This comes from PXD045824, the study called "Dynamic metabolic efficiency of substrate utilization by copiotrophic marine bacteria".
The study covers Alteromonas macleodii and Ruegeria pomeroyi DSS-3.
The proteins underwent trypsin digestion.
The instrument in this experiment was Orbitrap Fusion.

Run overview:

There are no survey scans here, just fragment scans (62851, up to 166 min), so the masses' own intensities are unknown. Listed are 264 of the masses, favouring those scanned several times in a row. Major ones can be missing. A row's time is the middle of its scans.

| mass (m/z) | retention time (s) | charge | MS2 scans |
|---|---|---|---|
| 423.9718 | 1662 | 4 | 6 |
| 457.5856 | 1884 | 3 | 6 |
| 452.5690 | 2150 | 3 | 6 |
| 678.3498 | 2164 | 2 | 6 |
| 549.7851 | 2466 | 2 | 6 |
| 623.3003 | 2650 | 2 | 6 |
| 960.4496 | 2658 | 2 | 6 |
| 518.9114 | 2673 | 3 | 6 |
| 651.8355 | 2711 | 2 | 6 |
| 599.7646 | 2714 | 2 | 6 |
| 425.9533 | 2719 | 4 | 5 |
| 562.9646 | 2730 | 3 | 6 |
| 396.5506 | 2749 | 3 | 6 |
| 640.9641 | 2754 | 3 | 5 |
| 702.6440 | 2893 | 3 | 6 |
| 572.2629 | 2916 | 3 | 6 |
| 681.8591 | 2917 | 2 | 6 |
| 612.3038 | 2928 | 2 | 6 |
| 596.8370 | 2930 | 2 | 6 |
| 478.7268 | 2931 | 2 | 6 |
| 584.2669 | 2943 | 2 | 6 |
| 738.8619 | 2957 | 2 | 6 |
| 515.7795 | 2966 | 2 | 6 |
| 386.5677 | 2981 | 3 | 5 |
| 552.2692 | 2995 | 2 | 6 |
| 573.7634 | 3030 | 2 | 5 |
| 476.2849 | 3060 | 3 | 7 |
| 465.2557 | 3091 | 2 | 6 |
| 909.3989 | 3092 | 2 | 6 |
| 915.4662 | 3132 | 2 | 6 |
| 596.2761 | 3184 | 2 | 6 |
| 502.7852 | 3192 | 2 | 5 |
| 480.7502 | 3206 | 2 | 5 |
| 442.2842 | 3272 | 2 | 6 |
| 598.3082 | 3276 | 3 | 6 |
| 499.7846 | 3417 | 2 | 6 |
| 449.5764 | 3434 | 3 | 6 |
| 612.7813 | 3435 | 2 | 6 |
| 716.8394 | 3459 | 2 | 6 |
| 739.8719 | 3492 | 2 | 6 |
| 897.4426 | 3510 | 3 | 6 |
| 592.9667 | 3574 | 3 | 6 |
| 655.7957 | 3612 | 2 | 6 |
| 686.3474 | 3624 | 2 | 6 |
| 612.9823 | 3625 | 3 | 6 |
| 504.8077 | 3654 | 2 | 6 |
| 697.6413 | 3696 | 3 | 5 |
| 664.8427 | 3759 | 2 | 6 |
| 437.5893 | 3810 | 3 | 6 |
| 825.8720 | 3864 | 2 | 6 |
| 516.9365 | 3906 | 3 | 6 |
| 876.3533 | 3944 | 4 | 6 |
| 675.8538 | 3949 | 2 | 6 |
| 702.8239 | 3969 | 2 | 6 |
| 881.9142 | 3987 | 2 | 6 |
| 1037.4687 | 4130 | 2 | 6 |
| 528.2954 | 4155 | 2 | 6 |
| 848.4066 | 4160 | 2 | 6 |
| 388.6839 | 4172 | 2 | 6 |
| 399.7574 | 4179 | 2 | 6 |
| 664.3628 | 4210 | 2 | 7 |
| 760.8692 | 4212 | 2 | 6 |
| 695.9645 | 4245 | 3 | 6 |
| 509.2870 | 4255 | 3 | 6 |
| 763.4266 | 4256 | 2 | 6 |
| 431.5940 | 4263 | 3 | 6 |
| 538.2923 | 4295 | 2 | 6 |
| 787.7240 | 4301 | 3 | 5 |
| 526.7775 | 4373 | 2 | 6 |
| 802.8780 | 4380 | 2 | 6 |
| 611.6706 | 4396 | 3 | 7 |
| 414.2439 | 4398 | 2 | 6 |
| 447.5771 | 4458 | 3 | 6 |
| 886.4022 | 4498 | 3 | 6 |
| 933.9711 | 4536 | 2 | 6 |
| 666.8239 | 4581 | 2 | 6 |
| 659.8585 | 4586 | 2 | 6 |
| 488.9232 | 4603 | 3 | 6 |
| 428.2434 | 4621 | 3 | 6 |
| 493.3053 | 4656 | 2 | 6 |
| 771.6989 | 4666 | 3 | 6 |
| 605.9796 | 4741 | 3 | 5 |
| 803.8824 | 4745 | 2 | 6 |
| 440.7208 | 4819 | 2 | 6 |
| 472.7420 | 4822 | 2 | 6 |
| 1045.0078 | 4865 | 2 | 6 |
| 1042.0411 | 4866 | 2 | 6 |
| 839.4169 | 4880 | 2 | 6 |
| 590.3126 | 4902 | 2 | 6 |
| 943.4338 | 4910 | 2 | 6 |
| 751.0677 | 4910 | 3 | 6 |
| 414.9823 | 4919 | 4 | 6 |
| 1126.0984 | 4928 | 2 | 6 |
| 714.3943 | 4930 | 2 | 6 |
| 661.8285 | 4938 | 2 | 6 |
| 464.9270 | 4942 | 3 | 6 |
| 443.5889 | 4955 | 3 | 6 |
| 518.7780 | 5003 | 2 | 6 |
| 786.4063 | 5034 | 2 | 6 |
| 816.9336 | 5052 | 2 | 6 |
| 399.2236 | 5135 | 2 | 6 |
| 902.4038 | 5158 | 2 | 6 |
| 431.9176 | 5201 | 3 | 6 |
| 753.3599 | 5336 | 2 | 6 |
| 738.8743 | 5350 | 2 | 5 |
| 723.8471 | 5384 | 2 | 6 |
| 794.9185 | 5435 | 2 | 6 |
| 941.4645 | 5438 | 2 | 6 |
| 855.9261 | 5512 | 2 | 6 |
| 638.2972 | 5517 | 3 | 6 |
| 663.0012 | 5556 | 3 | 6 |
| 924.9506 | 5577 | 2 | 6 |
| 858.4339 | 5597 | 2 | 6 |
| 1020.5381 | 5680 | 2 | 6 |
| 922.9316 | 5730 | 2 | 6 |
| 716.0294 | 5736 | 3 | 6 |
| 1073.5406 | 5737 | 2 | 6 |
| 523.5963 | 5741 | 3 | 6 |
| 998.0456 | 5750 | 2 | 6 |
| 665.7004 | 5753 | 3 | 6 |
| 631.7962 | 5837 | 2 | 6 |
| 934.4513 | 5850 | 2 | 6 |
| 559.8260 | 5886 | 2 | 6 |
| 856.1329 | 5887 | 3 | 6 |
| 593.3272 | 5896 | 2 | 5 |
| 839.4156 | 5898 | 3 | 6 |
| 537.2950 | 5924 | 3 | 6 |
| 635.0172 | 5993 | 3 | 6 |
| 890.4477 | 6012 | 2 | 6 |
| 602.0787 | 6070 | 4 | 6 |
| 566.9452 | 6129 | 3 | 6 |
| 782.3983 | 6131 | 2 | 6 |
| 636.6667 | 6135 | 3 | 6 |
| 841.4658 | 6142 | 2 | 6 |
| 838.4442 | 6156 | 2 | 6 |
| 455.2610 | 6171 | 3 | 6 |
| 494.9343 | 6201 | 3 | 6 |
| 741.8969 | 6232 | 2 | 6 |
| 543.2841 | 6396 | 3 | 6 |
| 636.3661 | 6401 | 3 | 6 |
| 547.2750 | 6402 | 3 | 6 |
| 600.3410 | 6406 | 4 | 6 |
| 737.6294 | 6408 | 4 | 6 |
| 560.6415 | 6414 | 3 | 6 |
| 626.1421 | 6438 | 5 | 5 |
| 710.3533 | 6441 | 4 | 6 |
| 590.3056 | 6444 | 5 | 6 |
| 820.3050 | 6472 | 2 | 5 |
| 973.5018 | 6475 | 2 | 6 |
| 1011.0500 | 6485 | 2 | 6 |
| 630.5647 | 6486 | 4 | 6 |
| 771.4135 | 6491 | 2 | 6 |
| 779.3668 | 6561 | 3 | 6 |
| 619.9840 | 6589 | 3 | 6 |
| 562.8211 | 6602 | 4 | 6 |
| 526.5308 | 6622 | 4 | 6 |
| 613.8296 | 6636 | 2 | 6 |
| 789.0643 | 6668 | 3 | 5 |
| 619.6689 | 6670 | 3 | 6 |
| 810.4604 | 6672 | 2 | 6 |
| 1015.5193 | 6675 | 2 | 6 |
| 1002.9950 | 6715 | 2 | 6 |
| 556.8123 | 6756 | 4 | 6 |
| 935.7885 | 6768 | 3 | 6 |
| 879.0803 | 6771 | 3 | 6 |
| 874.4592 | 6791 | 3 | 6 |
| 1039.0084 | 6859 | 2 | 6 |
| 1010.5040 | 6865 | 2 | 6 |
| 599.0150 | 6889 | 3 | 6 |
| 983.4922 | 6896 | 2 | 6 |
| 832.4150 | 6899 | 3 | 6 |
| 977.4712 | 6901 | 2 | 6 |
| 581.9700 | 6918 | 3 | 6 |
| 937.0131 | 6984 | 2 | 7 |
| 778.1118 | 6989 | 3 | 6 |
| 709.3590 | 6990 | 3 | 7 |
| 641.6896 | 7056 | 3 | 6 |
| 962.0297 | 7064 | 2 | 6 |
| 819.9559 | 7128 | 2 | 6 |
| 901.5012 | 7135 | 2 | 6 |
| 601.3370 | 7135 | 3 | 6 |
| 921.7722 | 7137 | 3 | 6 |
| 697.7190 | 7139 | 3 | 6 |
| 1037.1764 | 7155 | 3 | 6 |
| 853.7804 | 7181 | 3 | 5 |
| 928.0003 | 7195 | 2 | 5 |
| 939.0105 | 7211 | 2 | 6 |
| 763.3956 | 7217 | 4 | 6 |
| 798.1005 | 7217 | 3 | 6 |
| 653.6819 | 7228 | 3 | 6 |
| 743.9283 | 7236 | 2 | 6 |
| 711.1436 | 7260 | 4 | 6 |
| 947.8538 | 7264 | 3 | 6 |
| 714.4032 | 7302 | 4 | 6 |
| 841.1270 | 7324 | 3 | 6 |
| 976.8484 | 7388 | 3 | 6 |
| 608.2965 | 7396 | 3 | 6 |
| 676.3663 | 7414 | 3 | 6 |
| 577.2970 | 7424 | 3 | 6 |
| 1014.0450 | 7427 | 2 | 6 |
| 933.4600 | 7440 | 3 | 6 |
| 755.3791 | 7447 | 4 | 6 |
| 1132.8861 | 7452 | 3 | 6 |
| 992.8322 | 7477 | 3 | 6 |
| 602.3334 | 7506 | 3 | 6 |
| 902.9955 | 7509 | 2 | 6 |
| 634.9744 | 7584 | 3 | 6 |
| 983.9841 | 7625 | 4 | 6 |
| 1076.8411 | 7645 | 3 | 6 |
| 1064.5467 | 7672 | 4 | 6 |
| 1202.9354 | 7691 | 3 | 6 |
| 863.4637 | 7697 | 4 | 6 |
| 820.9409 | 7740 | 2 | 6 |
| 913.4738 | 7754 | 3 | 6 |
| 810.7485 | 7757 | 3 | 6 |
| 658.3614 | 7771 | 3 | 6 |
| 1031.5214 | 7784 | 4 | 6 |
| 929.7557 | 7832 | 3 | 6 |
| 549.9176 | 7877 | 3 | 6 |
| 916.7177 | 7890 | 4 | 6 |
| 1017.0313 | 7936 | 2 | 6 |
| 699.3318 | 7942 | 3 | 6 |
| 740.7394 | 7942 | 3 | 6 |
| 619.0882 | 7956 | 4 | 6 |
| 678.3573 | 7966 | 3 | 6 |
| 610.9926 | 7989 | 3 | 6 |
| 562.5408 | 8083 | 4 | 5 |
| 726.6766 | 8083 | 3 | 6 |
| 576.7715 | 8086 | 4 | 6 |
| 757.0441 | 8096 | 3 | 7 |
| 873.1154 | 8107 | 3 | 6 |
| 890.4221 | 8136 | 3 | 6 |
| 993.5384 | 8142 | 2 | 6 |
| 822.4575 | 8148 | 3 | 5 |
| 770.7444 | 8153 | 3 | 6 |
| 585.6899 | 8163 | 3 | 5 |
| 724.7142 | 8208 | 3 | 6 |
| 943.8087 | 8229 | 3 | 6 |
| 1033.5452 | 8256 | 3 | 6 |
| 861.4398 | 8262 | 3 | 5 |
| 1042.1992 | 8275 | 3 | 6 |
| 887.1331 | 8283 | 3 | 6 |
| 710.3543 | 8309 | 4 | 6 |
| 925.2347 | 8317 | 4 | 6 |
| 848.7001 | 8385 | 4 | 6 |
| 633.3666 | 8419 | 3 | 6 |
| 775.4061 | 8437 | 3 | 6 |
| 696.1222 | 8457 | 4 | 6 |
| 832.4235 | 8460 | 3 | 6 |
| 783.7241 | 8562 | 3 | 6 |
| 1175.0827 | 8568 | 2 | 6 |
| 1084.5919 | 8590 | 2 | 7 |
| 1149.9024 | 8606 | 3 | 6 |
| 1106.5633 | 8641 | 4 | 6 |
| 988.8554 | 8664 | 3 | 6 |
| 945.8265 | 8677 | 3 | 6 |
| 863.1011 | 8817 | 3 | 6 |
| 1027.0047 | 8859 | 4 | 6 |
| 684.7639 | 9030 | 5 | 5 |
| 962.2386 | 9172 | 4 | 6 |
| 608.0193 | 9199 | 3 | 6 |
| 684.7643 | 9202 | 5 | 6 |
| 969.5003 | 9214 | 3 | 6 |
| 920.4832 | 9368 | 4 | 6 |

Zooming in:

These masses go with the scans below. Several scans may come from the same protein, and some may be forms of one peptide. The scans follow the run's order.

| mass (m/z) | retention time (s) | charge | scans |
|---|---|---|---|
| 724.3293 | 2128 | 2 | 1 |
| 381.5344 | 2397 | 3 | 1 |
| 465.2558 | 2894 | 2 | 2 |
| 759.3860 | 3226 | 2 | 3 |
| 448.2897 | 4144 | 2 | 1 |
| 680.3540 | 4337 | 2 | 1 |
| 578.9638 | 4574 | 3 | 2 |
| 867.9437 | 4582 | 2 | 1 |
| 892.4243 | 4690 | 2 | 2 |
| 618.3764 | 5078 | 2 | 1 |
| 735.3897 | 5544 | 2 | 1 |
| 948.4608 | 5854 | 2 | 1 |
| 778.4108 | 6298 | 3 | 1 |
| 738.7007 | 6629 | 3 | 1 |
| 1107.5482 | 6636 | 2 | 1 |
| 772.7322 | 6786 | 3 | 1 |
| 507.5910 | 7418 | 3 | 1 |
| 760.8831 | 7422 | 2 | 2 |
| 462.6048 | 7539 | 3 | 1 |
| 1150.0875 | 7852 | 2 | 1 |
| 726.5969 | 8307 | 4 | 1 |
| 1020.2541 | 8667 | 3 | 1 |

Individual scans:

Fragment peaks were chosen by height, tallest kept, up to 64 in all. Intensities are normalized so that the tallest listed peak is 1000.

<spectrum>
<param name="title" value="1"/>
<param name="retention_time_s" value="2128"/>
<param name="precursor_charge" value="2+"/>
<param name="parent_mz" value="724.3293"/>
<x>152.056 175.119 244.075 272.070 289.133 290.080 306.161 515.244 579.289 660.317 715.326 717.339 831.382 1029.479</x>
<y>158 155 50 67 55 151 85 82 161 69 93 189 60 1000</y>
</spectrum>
Peptide: EC[Carbamidomethyl]KPTNGPGAEMR picked at isotope +1 [almost certain, 99%]
Identified fragments: 175.119 is y1, 272.070 is b2-H2O, 289.133 is y2-NH3, 290.080 is b2, 306.161 is y2, 515.244 is y10++, 579.289 is y11++, 660.317 is y6, 715.326 is parent-NH3++, 717.339 is y7, 831.382 is y8, 1029.479 is y10

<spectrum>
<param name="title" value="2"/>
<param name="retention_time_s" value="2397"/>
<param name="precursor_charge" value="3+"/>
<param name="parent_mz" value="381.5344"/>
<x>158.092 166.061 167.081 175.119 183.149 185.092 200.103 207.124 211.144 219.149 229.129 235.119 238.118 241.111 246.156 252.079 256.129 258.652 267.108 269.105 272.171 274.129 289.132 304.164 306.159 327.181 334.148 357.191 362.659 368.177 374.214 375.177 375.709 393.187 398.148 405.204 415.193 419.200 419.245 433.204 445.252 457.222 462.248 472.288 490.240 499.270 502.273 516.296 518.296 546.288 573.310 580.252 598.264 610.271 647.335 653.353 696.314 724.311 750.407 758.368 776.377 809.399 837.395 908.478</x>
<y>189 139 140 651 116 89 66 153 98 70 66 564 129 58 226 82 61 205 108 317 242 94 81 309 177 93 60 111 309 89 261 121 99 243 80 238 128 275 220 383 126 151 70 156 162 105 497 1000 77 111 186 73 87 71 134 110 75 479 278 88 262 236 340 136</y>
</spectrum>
Peptide: HPSAPHPLMR [almost certain, 99%]
Identified fragments: 158.092 is y1-NH3, 175.119 is y1, 207.124 is a2, 235.119 is b2, 238.118 is int. PSA-H2O, 256.129 is int. PSA, 258.652 is y4++, 289.132 is y2-NH3, 306.159 is y2, 327.181 is y5++, 375.177 is b4-H2O, 375.709 is y6++, 393.187 is b4, 419.245 is y3, 445.252 is int. PHPL, 462.248 is a5, 490.240 is b5, 499.270 is y4-NH3, 516.296 is y4, 653.353 is y5, 750.407 is y6, 908.478 is y8
Likely interfering peptide: VMHETLEER (3+, m/z 381.85): 304.164 is y2, 368.177 is b3, 433.204 is y3, 546.288 is y4, 598.264 is b5, 647.335 is y5, 776.377 is y6

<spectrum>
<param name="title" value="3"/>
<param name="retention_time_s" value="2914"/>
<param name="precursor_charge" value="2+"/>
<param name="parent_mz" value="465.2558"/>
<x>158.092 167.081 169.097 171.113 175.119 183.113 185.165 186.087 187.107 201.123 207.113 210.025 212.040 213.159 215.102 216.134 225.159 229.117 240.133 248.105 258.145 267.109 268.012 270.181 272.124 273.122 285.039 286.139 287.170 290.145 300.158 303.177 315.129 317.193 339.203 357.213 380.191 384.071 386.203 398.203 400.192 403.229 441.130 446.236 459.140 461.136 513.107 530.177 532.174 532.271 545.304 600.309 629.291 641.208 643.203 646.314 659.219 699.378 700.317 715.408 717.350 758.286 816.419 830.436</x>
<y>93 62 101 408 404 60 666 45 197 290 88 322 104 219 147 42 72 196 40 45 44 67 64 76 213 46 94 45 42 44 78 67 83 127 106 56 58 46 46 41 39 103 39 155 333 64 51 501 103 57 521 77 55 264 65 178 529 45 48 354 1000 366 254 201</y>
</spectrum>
Peptide: VDGIVEAAR [almost certain, 98%]
Identified fragments: 158.092 is y1-NH3, 175.119 is y1, 187.107 is a2, 215.102 is b2, 270.181 is int. GIV, 272.124 is b3, 286.139 is int. DGI, 300.158 is int. VEA, 317.193 is y3, 446.236 is y4, 545.304 is y5, 715.408 is y7, 830.436 is y8
Likely interfering peptide: IVANELDR (2+, m/z 465.26): 213.159 is b2, 290.145 is y2, 403.229 is y3, 532.271 is y4, 646.314 is y5, 717.350 is y6, 816.419 is y7

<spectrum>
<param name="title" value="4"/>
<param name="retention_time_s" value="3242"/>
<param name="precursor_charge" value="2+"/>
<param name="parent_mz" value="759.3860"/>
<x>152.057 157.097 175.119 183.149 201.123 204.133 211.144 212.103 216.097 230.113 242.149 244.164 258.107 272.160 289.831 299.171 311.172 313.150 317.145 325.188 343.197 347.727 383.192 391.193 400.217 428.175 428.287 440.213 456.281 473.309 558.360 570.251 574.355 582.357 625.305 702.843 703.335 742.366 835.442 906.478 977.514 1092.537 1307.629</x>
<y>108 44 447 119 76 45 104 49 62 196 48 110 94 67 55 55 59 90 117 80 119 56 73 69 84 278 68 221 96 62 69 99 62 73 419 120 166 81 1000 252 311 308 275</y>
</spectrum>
Peptide: LPSQDAAPLPHTDR [almost certain, 99%]
Identified fragments: 175.119 is y1, 183.149 is a2, 211.144 is b2, 216.097 is int. SQ, 258.107 is int. DAA, 313.150 is int. PSQ, 391.193 is y3, 428.175 is int. PSQD, 570.251 is int. PSQDAA, 625.305 is y5, 702.843 is y13++, 835.442 is y7, 906.478 is y8, 977.514 is y9, 1092.537 is y10, 1307.629 is y12

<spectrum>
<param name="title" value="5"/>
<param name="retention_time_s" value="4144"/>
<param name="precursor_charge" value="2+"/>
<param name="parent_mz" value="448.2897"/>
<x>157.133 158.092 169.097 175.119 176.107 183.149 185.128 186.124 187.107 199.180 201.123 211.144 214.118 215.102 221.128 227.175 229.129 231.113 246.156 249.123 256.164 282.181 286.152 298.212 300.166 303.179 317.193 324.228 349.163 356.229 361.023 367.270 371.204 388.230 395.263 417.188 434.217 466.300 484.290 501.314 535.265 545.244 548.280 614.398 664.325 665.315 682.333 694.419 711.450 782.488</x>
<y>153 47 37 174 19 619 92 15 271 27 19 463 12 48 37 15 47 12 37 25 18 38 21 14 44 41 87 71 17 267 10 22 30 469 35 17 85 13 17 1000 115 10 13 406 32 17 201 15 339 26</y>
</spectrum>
Peptide: LAPLIAAAR [almost certain, 99%]
Identified fragments: 157.133 is a2, 158.092 is y1-NH3, 169.097 is int. AP, 175.119 is y1, 183.149 is int. PL-CO, 185.128 is b2, 199.180 is int. LI-CO, 211.144 is int. PL, 214.118 is int. AAA, 227.175 is int. LI, 229.129 is y2-NH3, 246.156 is y2, 256.164 is int. IAA, 282.181 is b3, 298.212 is int. LIA, 300.166 is y3-NH3, 317.193 is y3, 324.228 is int. PLI, 356.229 is y7++, 367.270 is a4, 371.204 is y4-NH3, 388.230 is y4, 395.263 is b4, 466.300 is int. PLIAA, 484.290 is y5-NH3, 501.314 is y5, 614.398 is y6, 694.419 is y7-NH3, 711.450 is y7, 782.488 is y8

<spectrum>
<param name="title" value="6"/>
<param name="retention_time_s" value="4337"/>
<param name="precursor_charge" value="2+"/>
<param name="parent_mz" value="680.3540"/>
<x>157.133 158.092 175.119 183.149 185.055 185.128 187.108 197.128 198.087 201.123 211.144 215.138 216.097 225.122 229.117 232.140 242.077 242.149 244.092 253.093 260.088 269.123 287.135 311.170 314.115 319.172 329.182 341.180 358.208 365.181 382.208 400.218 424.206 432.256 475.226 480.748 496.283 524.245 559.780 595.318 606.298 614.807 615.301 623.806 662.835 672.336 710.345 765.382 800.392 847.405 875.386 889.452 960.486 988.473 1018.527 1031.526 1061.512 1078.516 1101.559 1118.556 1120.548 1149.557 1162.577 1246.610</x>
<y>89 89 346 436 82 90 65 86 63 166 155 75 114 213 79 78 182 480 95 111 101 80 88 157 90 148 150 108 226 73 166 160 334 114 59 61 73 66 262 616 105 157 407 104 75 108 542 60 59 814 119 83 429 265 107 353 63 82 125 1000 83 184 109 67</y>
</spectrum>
Peptide: IQSALHDYLSGR [almost certain, 99%]
Identified fragments: 157.133 is int. AL-CO, 158.092 is y1-NH3, 175.119 is y1, 185.128 is int. AL, 198.087 is int. QS-H2O, 201.123 is int. LS, 216.097 is int. QS, 225.122 is b2-NH3, 232.140 is y2, 242.149 is b2, 253.093 is int. HD, 269.123 is int. QSA-H2O, 287.135 is int. QSA, 311.170 is b3-H2O, 319.172 is y3, 329.182 is b3, 382.208 is b4-H2O, 400.218 is b4, 424.206 is y7++, 432.256 is y4, 480.748 is y8++, 559.780 is y10++, 595.318 is y5, 614.807 is y11-H2O++, 615.301 is y11-NH3++, 623.806 is y11++, 710.345 is y6, 765.382 is b7, 847.405 is y7, 960.486 is y8, 1031.526 is y9, 1118.556 is y10, 1246.610 is y11

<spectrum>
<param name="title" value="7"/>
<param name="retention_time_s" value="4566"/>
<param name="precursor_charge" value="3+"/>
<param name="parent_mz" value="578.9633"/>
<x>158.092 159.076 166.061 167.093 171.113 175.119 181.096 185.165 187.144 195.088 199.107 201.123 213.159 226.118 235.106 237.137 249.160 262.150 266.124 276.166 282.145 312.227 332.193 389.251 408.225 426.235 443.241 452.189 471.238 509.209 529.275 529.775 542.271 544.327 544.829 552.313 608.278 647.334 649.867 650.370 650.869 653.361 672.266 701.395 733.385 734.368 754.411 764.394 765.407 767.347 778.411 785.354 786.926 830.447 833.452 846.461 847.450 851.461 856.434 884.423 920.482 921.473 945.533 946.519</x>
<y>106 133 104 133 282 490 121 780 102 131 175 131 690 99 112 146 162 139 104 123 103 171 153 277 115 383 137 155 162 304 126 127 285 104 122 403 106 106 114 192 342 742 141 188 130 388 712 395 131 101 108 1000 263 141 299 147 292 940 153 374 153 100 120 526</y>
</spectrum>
Peptide: LYGHAGADVPTTYLTR [almost certain, 99%]
Identified fragments: 158.092 is y1-NH3, 167.093 is int. GH-CO, 171.113 is int. PT-CO, 175.119 is y1, 181.096 is int. PT-H2O, 195.088 is int. GH, 199.107 is int. PT, 249.160 is a2, 266.124 is int. GHA, 276.166 is y2, 389.251 is y3, 426.235 is y7++, 443.241 is a4, 471.238 is b4, 542.271 is b5, 552.313 is y4, 653.361 is y5, 754.411 is y6, 767.347 is b8-H2O, 785.354 is b8, 833.452 is y7-H2O, 851.461 is y7, 856.434 is a9, 884.423 is b9

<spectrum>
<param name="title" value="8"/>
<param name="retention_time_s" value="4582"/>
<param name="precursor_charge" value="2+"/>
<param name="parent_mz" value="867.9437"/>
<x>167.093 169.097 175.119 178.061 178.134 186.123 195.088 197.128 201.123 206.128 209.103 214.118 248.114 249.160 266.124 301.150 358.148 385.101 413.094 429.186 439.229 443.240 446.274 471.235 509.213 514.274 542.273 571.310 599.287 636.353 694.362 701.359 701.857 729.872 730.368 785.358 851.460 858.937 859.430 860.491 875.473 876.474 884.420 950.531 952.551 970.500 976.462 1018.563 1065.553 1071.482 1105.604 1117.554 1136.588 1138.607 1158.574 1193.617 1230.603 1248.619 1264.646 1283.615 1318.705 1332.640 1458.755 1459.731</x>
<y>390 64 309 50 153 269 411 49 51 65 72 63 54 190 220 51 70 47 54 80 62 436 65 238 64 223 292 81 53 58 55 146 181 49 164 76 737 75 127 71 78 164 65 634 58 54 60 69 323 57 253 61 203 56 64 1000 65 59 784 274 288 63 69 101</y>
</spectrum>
The same neutral mass as scan 7, in a different charge state and at about the same time. Recurring here: scan 7's b4, b5, b8, b9, y1 and y7.
Peptide: LYGHAGADVPTTYLTR [almost certain, 99%]
Identified fragments: 167.093 is int. GH-CO, 175.119 is y1, 195.088 is int. GH, 197.128 is int. VP, 209.103 is int. HA, 249.160 is a2, 266.124 is int. GHA, 358.148 is int. YGH, 429.186 is int. YGHA, 443.240 is a4, 471.235 is b4, 514.274 is a5, 542.273 is b5, 599.287 is b6, 701.359 is y13++, 701.857 is y13++ isotope, 729.872 is y14++, 730.368 is b14++, 785.358 is b8, 851.460 is y7, 858.937 is parent-H2O++, 859.430 is parent-NH3++, 884.420 is b9, 950.531 is y8, 1065.553 is y9, 1136.588 is y10, 1193.617 is y11, 1264.646 is y12, 1458.755 is y14, 1459.731 is b14

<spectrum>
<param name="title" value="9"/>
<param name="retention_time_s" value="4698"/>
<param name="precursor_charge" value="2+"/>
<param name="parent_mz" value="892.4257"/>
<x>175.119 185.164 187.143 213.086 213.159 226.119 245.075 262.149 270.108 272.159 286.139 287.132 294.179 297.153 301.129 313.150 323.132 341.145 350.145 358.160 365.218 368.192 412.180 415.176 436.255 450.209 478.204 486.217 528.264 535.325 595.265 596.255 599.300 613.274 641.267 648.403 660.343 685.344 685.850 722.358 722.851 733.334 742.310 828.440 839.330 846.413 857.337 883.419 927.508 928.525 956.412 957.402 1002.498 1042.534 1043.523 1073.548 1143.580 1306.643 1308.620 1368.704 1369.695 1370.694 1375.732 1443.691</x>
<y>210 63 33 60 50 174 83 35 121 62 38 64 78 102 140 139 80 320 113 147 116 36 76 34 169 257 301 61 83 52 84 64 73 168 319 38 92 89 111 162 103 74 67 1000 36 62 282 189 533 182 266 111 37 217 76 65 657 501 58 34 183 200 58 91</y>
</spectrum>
Peptide: AGPDHYTDVPAGPLSMR [almost certain, 99%]
Identified fragments: 175.119 is y1, 213.086 is int. PD, 226.119 is b3, 270.108 is int. GPD, 301.129 is int. HY, 313.150 is a4, 323.132 is b4-H2O, 341.145 is b4, 350.145 is int. PDH, 436.255 is int. PAGPL, 450.209 is a5, 478.204 is b5, 613.274 is a6, 641.267 is b6, 660.343 is y6, 722.358 is y13++, 742.310 is b7, 828.440 is y8, 839.330 is b8-H2O, 857.337 is b8, 883.419 is parent-H2O++, 927.508 is y9, 956.412 is b9, 1042.534 is y10, 1143.580 is y11, 1306.643 is y12, 1443.691 is y13

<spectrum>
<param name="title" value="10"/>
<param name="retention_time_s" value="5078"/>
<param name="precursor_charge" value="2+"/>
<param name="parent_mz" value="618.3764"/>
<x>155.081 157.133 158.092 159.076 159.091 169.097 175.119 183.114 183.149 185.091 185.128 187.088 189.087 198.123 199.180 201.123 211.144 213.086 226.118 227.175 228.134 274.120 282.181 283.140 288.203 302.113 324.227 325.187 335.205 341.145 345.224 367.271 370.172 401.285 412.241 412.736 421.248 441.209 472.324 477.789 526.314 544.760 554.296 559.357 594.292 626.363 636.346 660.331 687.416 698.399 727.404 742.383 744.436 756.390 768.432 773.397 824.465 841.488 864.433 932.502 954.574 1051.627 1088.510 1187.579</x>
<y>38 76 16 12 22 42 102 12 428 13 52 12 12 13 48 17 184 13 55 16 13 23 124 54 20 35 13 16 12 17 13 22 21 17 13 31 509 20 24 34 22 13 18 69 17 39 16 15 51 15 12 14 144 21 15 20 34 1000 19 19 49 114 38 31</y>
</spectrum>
Peptide: LAPLPGQSAILR [almost certain, 99%]
Identified fragments: 155.081 is int. PG, 157.133 is a2, 158.092 is y1-NH3, 159.076 is int. SA, 169.097 is int. AP, 175.119 is y1, 183.149 is int. PL-CO, 185.128 is b2, 199.180 is int. IL-CO, 211.144 is int. PL, 227.175 is int. IL, 282.181 is b3, 283.140 is int. PGQ, 288.203 is y2, 335.205 is y6-H2O++, 370.172 is int. PGQS, 401.285 is y3, 412.241 is y8-H2O++, 412.736 is y8-NH3++, 421.248 is y8++, 441.209 is int. PGQSA, 472.324 is y4, 477.789 is y9++, 526.314 is y10++, 554.296 is int. PGQSAI, 559.357 is y5, 687.416 is y6, 727.404 is y7-NH3, 744.436 is y7, 824.465 is y8-NH3, 841.488 is y8, 954.574 is y9, 1051.627 is y10

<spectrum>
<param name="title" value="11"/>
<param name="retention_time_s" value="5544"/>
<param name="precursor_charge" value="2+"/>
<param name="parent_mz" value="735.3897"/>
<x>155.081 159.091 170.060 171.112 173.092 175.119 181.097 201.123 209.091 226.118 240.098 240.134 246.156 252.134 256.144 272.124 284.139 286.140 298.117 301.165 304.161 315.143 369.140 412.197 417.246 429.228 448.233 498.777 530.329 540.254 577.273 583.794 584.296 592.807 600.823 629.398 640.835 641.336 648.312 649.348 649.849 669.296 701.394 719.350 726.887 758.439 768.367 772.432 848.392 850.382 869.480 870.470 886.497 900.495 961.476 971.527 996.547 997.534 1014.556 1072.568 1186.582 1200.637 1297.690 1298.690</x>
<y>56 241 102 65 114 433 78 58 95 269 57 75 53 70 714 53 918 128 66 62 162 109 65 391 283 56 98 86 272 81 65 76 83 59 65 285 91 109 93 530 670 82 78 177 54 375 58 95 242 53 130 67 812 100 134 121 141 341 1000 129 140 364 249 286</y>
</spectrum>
Peptide: ATPWQQEVILER [almost certain, 99%]
Identified fragments: 155.081 is b2-H2O, 159.091 is imm. W, 173.092 is b2, 175.119 is y1, 252.134 is b3-H2O, 256.144 is int. PW-CO, 284.139 is int. PW, 304.161 is y2, 315.143 is int. WQ, 412.197 is int. PWQ, 417.246 is y3, 498.777 is y8-H2O++, 530.329 is y4, 540.254 is int. PWQQ, 600.823 is y9++, 629.398 is y5, 640.835 is y10-NH3++, 641.336 is y10-NH3++ isotope, 649.348 is y10++, 649.849 is y10++ isotope, 669.296 is int. PWQQE, 758.439 is y6, 768.367 is int. PWQQEV, 869.480 is y7-NH3, 886.497 is y7, 996.547 is y8-H2O, 997.534 is y8-NH3, 1014.556 is y8, 1200.637 is y9, 1297.690 is y10, 1298.690 is y10 isotope
Likely interfering peptide: VADLTAQAAALAEAR (2+, m/z 735.89): 171.112 is b2, 246.156 is y2, 286.140 is b3, 701.394 is y7, 772.432 is y8, 900.495 is y9, 971.527 is y10, 1072.568 is y11

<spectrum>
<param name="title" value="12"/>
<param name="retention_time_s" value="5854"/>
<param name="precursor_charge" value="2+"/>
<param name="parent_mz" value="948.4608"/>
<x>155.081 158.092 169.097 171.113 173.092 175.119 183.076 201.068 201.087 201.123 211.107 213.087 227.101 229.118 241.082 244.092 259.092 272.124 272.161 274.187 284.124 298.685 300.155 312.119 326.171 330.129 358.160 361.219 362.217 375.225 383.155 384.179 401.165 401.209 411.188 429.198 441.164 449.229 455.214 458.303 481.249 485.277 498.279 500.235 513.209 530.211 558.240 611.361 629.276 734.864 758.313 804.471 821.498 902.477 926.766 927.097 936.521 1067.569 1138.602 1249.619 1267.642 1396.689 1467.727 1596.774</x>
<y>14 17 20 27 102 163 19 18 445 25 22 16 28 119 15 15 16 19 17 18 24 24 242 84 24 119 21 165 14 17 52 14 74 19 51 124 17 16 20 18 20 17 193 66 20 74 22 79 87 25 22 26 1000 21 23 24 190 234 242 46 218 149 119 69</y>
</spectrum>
Peptide: AEVEAEEAMDPLLHSVR [almost certain, 99%]
Identified fragments: 158.092 is y1-NH3, 173.092 is a2, 175.119 is y1, 183.076 is b2-H2O, 201.087 is b2, 201.123 is int. EV-CO, 211.107 is int. EV-H2O, 213.087 is int. DP, 229.118 is int. EV, 241.082 is int. EE-H2O, 259.092 is int. EE, 272.161 is a3, 274.187 is y2, 300.155 is b3, 312.119 is int. EAE-H2O, 326.171 is int. DPL, 330.129 is int. EAE, 358.160 is int. EVE, 361.219 is y3, 401.165 is int. AEEA, 411.188 is b4-H2O, 429.198 is b4, 481.249 is y4-NH3, 498.279 is y4, 500.235 is b5, 611.361 is y5, 629.276 is b6, 758.313 is b7, 804.471 is y7-NH3, 821.498 is y7, 936.521 is y8, 1067.569 is y9, 1138.602 is y10, 1267.642 is y11, 1396.689 is y12, 1467.727 is y13, 1596.774 is y14

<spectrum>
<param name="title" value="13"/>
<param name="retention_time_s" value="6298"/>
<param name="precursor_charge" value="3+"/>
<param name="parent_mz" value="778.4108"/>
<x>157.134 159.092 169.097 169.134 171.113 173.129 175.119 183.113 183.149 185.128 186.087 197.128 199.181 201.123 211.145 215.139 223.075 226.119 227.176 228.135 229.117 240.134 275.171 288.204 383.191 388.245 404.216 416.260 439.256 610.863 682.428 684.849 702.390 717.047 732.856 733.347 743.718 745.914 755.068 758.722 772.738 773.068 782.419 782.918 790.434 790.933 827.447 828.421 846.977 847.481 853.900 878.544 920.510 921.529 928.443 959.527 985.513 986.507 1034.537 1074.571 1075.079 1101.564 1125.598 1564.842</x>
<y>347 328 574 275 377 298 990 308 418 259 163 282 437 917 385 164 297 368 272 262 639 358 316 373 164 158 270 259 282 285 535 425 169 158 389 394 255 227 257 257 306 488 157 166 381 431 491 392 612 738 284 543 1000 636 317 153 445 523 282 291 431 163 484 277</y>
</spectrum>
Peptide: ANGGGHFLMLDRGEPVPLPSLR [highly likely, 90%]
Identified fragments: 175.119 is y1, 186.087 is b2, 228.135 is y4-NH3++, 288.204 is y2, 383.191 is int. GEPV, 610.863 is y11++, 682.428 is y6, 772.738 is parent-NH3+++, 773.068 is parent-NH3+++ isotope, 790.434 is y14++, 790.933 is y14++ isotope, 846.977 is y15++, 847.481 is y15++ isotope, 878.544 is y8, 920.510 is y16++, 1074.571 is y20++, 1075.079 is y20++ isotope

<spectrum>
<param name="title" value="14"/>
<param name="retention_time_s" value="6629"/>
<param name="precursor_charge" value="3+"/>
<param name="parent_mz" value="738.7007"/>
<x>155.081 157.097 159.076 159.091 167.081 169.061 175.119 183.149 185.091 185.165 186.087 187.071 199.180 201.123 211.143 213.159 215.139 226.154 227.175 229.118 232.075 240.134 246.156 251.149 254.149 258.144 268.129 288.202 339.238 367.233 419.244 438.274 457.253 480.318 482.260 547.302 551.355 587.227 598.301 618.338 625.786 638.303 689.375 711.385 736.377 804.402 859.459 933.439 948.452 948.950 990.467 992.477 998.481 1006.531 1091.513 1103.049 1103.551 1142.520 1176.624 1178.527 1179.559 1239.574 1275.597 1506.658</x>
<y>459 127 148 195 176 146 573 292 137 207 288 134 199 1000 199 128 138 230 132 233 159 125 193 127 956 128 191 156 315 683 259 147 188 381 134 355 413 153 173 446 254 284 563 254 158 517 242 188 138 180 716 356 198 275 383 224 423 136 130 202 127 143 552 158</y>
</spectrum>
Peptide: DIPGVIIAC[Carbamidomethyl]PSTGEDAAQMLR [almost certain, 99%]
Identified fragments: 175.119 is y1, 201.123 is a2, 229.118 is b2, 254.149 is int. PGV, 288.202 is y2, 367.233 is int. IPGV, 419.244 is y3, 480.318 is int. PGVII, 482.260 is b5, 547.302 is y4, 551.355 is int. PGVIIA, 587.227 is int. PSTGED, 618.338 is y5, 638.303 is y12++, 689.375 is y6, 804.402 is y7, 933.439 is y8, 990.467 is y9, 1091.513 is y10, 1275.597 is y12, 1506.658 is y14

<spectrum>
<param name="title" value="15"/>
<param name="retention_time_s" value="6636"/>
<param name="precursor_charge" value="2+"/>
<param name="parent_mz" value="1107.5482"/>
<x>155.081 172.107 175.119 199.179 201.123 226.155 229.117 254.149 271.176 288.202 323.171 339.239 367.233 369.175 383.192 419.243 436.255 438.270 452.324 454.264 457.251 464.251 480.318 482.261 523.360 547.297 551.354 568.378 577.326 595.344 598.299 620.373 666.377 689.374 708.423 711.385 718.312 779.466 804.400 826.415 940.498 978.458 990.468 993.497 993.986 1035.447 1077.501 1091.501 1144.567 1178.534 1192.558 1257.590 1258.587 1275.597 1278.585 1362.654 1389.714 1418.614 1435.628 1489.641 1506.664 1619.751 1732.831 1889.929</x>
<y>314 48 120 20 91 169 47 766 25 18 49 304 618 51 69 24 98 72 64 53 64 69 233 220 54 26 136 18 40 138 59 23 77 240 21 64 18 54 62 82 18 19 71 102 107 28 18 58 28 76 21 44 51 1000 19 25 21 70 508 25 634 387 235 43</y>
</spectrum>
Same neutral mass as scan 14, at another charge and at about the same time. Recurring here: scan 14's y2, y3, y4, y6, y7, y9, y12 and y14.
Peptide: DIPGVIIAC[Carbamidomethyl]PSTGEDAAQMLR [almost certain, 99%]
Identified fragments: 155.081 is int. PG, 175.119 is y1, 201.123 is a2, 229.117 is b2, 254.149 is int. PGV, 271.176 is y2-NH3, 288.202 is y2, 367.233 is int. IPGV, 383.192 is b4, 419.243 is y3, 454.264 is a5, 464.251 is b5-H2O, 480.318 is int. PGVII, 482.261 is b5, 547.297 is y4, 551.354 is int. PGVIIA, 595.344 is b6, 689.374 is y6, 708.423 is b7, 718.312 is y13++, 779.466 is b8, 804.400 is y7, 990.468 is y9, 993.497 is y19++, 1178.534 is y11, 1257.590 is y12-H2O, 1258.587 is y12-H2O isotope, 1275.597 is y12, 1418.614 is y13-NH3, 1435.628 is y13, 1489.641 is y14-NH3, 1506.664 is y14, 1619.751 is y15, 1732.831 is y16

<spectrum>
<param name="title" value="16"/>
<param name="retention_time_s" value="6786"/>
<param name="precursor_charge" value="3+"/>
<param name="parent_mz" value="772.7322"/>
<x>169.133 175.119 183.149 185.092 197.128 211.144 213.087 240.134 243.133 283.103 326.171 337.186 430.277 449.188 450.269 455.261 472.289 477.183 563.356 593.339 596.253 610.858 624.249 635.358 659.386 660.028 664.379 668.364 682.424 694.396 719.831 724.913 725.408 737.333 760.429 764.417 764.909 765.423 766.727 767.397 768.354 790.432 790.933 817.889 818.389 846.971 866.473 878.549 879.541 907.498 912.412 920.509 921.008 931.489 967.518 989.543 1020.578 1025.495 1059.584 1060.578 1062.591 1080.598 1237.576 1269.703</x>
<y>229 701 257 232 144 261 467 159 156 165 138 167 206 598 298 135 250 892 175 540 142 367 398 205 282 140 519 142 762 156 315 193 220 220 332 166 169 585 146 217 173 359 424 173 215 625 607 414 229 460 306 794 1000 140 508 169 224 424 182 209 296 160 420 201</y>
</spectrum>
Relative to scan 13, this peptide measures about 17.04 Da lighter. Shared peaks include scan 13's y1, y6, y8, y11++, y14++, y15++ and y16++.
Peptide: AN[Ammonia-loss]GGGHFLMLDRGEPVPLPSLR [more likely than not, 70%] / anything else [less likely, 30%]
Identified fragments: 175.119 is y1, 283.103 is b4, 326.171 is int. EPV, 449.188 is a6, 455.261 is y4-NH3, 472.289 is y4, 477.183 is b6, 596.253 is a7, 610.858 is y11++, 624.249 is b7, 668.364 is y12++, 682.424 is y6, 719.831 is b14++, 724.913 is y13++, 725.408 is y13++ isotope, 737.333 is b8, 766.727 is parent-H2O+++, 768.354 is b15++, 790.432 is y14++, 790.933 is y14++ isotope, 817.889 is b16++, 818.389 is b16++ isotope, 846.971 is y15++, 878.549 is y8, 920.509 is y16++, 921.008 is y16++ isotope

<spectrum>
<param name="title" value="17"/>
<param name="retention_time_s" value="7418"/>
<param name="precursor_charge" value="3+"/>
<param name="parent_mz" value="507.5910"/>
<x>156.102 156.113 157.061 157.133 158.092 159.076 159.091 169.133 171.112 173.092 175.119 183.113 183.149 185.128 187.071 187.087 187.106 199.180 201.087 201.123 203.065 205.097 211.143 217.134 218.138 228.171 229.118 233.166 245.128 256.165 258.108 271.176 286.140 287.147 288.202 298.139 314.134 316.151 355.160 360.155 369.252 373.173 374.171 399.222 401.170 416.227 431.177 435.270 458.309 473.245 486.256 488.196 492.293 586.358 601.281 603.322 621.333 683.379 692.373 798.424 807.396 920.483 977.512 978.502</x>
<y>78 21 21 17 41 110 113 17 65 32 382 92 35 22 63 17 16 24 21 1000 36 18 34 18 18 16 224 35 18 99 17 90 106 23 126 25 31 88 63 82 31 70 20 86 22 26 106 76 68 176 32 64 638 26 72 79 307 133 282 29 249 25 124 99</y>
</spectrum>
Peptide: DISDLGLDAEGFLR [almost certain, 99%]
Identified fragments: 158.092 is y1-NH3, 159.076 is int. DA-CO, 171.112 is int. LG, 173.092 is int. AE-CO, 175.119 is y1, 187.071 is int. DA, 201.087 is int. AE, 201.123 is a2, 203.065 is int. SD, 205.097 is int. GF, 218.138 is y3++, 229.118 is b2, 258.108 is int. AEG, 271.176 is y2-NH3, 286.140 is int. DLG, 288.202 is y2, 298.139 is b3-H2O, 316.151 is b3, 373.173 is int. SDLG, 399.222 is int. DLGL, 431.177 is b4, 435.270 is y3, 492.293 is y4, 601.281 is b6, 621.333 is y5, 692.373 is y6, 807.396 is y7, 920.483 is y8, 977.512 is y9

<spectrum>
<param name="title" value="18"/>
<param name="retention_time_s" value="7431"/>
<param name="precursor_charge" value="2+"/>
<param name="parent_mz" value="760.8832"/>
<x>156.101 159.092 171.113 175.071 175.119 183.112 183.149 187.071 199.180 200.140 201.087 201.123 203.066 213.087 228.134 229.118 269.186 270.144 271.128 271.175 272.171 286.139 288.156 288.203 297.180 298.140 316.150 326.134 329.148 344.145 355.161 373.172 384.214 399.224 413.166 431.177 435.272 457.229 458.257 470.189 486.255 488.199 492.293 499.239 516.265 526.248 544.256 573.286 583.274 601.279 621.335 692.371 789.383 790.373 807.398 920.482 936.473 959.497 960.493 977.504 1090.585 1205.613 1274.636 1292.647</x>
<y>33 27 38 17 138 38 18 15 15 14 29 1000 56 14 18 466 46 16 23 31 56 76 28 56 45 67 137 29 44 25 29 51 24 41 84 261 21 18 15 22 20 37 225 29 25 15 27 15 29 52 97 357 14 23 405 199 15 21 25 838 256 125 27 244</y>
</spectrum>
Same neutral mass as scan 17, at another charge and at about the same time. Shared peaks include scan 17's y2, y3, y4, y5, y6, y7, y8 and y9.
Peptide: DISDLGLDAEGFLR [almost certain, 99%]
Identified fragments: 171.113 is int. LG, 175.071 is int. SD-CO, 175.119 is y1, 187.071 is int. DA, 201.087 is int. AE, 201.123 is a2, 203.066 is int. SD, 229.118 is b2, 271.175 is y2-NH3, 286.139 is int. DLG, 288.156 is a3, 288.203 is y2, 298.140 is b3-H2O, 316.150 is b3, 373.172 is int. SDLG, 399.224 is int. DLGL, 413.166 is b4-H2O, 431.177 is b4, 435.272 is y3, 492.293 is y4, 516.265 is a5, 526.248 is b5-H2O, 544.256 is b5, 573.286 is a6, 583.274 is b6-H2O, 601.279 is b6, 621.335 is y5, 692.371 is y6, 789.383 is y7-H2O, 790.373 is y7-NH3, 807.398 is y7, 920.482 is y8, 959.497 is y9-H2O, 960.493 is y9-H2O isotope, 977.504 is y9, 1090.585 is y10, 1205.613 is y11, 1274.636 is y12-H2O, 1292.647 is y12

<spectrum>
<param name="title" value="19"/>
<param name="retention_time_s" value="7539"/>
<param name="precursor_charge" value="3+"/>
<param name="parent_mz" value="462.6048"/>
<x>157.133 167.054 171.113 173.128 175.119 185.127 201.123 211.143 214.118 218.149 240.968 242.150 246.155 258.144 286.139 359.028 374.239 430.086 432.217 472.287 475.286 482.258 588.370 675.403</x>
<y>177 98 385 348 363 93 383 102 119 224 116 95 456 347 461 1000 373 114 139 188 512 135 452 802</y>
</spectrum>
Peptide: DGIVAAALSLTGVAK [highly likely, 90%]
Identified fragments: 157.133 is int. AL-CO, 171.113 is int. GI, 185.127 is int. AL, 201.123 is y2-NH3, 214.118 is int. AAA, 218.149 is y2, 242.150 is int. VAA, 258.144 is a3, 286.139 is b3, 374.239 is y4, 475.286 is y5, 588.370 is y6, 675.403 is y7

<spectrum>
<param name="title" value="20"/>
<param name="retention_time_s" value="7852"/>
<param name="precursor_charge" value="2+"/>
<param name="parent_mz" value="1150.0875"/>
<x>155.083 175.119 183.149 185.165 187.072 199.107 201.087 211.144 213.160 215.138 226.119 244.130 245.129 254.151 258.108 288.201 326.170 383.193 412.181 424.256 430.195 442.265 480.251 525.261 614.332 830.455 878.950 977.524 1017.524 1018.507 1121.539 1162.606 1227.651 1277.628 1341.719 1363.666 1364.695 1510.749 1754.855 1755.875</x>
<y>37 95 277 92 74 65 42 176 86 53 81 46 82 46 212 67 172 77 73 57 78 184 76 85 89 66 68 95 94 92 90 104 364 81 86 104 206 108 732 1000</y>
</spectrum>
Peptide: GEAATLPFFSNGQFTNPMVLR picked at isotope +2 [highly likely, 90%]
Identified fragments: 175.119 is y1, 187.072 is b2, 226.119 is int. AAT-H2O, 244.130 is int. AAT, 258.108 is b3, 288.201 is y2, 412.181 is b5-H2O, 430.195 is b5, 525.261 is b6-H2O, 830.455 is y7, 977.524 is y8, 1162.606 is y10, 1363.666 is y12, 1510.749 is y13, 1754.855 is y15

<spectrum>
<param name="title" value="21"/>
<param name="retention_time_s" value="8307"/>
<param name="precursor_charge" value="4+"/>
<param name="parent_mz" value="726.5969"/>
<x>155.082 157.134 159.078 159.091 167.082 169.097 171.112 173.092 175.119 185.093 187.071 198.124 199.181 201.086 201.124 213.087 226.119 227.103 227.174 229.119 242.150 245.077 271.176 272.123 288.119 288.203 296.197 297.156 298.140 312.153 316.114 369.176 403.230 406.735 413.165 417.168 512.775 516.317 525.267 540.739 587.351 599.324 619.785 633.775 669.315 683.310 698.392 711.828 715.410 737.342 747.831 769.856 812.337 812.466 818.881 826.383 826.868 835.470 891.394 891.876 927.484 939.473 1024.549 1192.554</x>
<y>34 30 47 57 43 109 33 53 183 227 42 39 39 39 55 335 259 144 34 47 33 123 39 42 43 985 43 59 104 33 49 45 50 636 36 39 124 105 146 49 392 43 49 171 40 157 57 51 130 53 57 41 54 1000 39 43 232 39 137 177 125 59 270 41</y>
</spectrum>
Peptide: no reliable match

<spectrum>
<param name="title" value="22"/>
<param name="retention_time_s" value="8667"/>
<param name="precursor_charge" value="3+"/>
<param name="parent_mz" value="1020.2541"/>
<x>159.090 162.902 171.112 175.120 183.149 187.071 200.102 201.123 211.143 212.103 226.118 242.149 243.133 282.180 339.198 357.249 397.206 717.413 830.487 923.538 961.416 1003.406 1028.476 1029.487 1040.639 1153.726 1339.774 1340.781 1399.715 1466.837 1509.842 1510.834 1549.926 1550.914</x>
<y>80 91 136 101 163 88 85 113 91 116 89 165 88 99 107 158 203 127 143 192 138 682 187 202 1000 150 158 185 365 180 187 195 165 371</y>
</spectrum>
Peptide: VAAAQAAALRPFLAGTPLADLPLLSSVSPLK [highly likely, 90%]
Identified fragments: 171.112 is b2, 242.149 is b3, 282.180 is int. PLA, 357.249 is y3, 397.206 is int. PLAD, 717.413 is y7, 830.487 is y8, 923.538 is b10, 1040.639 is y10, 1153.726 is y11, 1339.774 is y13, 1340.781 is y13 isotope, 1509.842 is b16, 1510.834 is b16 isotope, 1549.926 is y15

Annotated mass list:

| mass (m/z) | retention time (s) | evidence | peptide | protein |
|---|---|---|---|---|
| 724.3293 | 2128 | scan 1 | EC[Carbamidomethyl]KPTNGPGAEMR picked at isotope +1 | 2-oxoglutarate dehydrogenase E1 component (Q5LVW0) |
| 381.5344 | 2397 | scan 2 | HPSAPHPLMR | 2`,3`-cyclic-nucleotide 2`-phosphodiesterase, putative (Q5LMM1) |
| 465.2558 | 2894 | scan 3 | VDGIVEAAR | 2`,3`-cyclic-nucleotide 2`-phosphodiesterase, putative (Q5LMM1) |
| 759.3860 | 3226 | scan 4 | LPSQDAAPLPHTDR | 2`,3`-cyclic-nucleotide 2`-phosphodiesterase, putative (Q5LMM1) |
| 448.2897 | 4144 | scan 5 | LAPLIAAAR | 2`,3`-cyclic-nucleotide 2`-phosphodiesterase, putative (Q5LMM1) |
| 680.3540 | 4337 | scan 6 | IQSALHDYLSGR | 2`,3`-cyclic-nucleotide 2`-phosphodiesterase, putative (Q5LMM1) |
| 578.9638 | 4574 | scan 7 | LYGHAGADVPTTYLTR | 2-oxoglutarate dehydrogenase E1 component (Q5LVW0) |
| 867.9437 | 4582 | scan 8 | LYGHAGADVPTTYLTR | 2-oxoglutarate dehydrogenase E1 component (Q5LVW0) |
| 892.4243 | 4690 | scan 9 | AGPDHYTDVPAGPLSMR | 2`,3`-cyclic-nucleotide 2`-phosphodiesterase, putative (Q5LMM1) |
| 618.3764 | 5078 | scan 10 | LAPLPGQSAILR | 2`,3`-cyclic-nucleotide 2`-phosphodiesterase, putative (Q5LMM1) |
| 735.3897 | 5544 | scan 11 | ATPWQQEVILER | 2`,3`-cyclic-nucleotide 2`-phosphodiesterase, putative (Q5LMM1) |
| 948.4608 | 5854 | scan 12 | AEVEAEEAMDPLLHSVR | 2-oxoglutarate dehydrogenase E1 component (Q5LVW0) |
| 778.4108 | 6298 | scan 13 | ANGGGHFLMLDRGEPVPLPSLR | 2`,3`-cyclic-nucleotide 2`-phosphodiesterase, putative (Q5LMM1) |
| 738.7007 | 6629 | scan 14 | DIPGVIIAC[Carbamidomethyl]PSTGEDAAQMLR | 2-oxoglutarate dehydrogenase E1 component (Q5LVW0) |
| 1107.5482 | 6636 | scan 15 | DIPGVIIAC[Carbamidomethyl]PSTGEDAAQMLR | 2-oxoglutarate dehydrogenase E1 component (Q5LVW0) |
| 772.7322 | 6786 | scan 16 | AN[Ammonia-loss]GGGHFLMLDRGEPVPLPSLR (uncertain) | 2`,3`-cyclic-nucleotide 2`-phosphodiesterase, putative (Q5LMM1), if the peptide is right |
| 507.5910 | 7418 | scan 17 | DISDLGLDAEGFLR | 2`,3`-cyclic-nucleotide 2`-phosphodiesterase, putative (Q5LMM1) |
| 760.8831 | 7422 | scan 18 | DISDLGLDAEGFLR | 2`,3`-cyclic-nucleotide 2`-phosphodiesterase, putative (Q5LMM1) |
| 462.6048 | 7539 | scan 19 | DGIVAAALSLTGVAK | 2-oxoglutarate dehydrogenase E1 component (Q5LVW0) |
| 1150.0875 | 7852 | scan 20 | GEAATLPFFSNGQFTNPMVLR picked at isotope +2 | 2-oxoglutarate dehydrogenase E1 component (Q5LVW0) |
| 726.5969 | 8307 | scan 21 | no label | - |
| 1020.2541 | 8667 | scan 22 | VAAAQAAALRPFLAGTPLADLPLLSSVSPLK | 2`,3`-cyclic-nucleotide 2`-phosphodiesterase, putative (Q5LMM1) |

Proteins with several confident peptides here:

- Scans 1, 7, 8, 12, 14, 15, 19 and 20: 6 peptides of 2-oxoglutarate dehydrogenase E1 component (SPO0585, Q5LVW0). These scans cover residues 292-324, 377-389, 496-516, 541-561 and 726-740 of its 740 residues.
- Scans 2, 3, 4, 5, 6, 9, 10, 11, 13, 17, 18 and 22: 11 peptides of 2`,3`-cyclic-nucleotide 2`-phosphodiesterase, putative (SPO3542, Q5LMM1). These scans cover residues 53-61, 90-99, 145-156, 193-201, 257-270, 367-397, 402-418, 530-563, 578-589 and 605-618 of its 623 residues. Scan 16 may belong here too.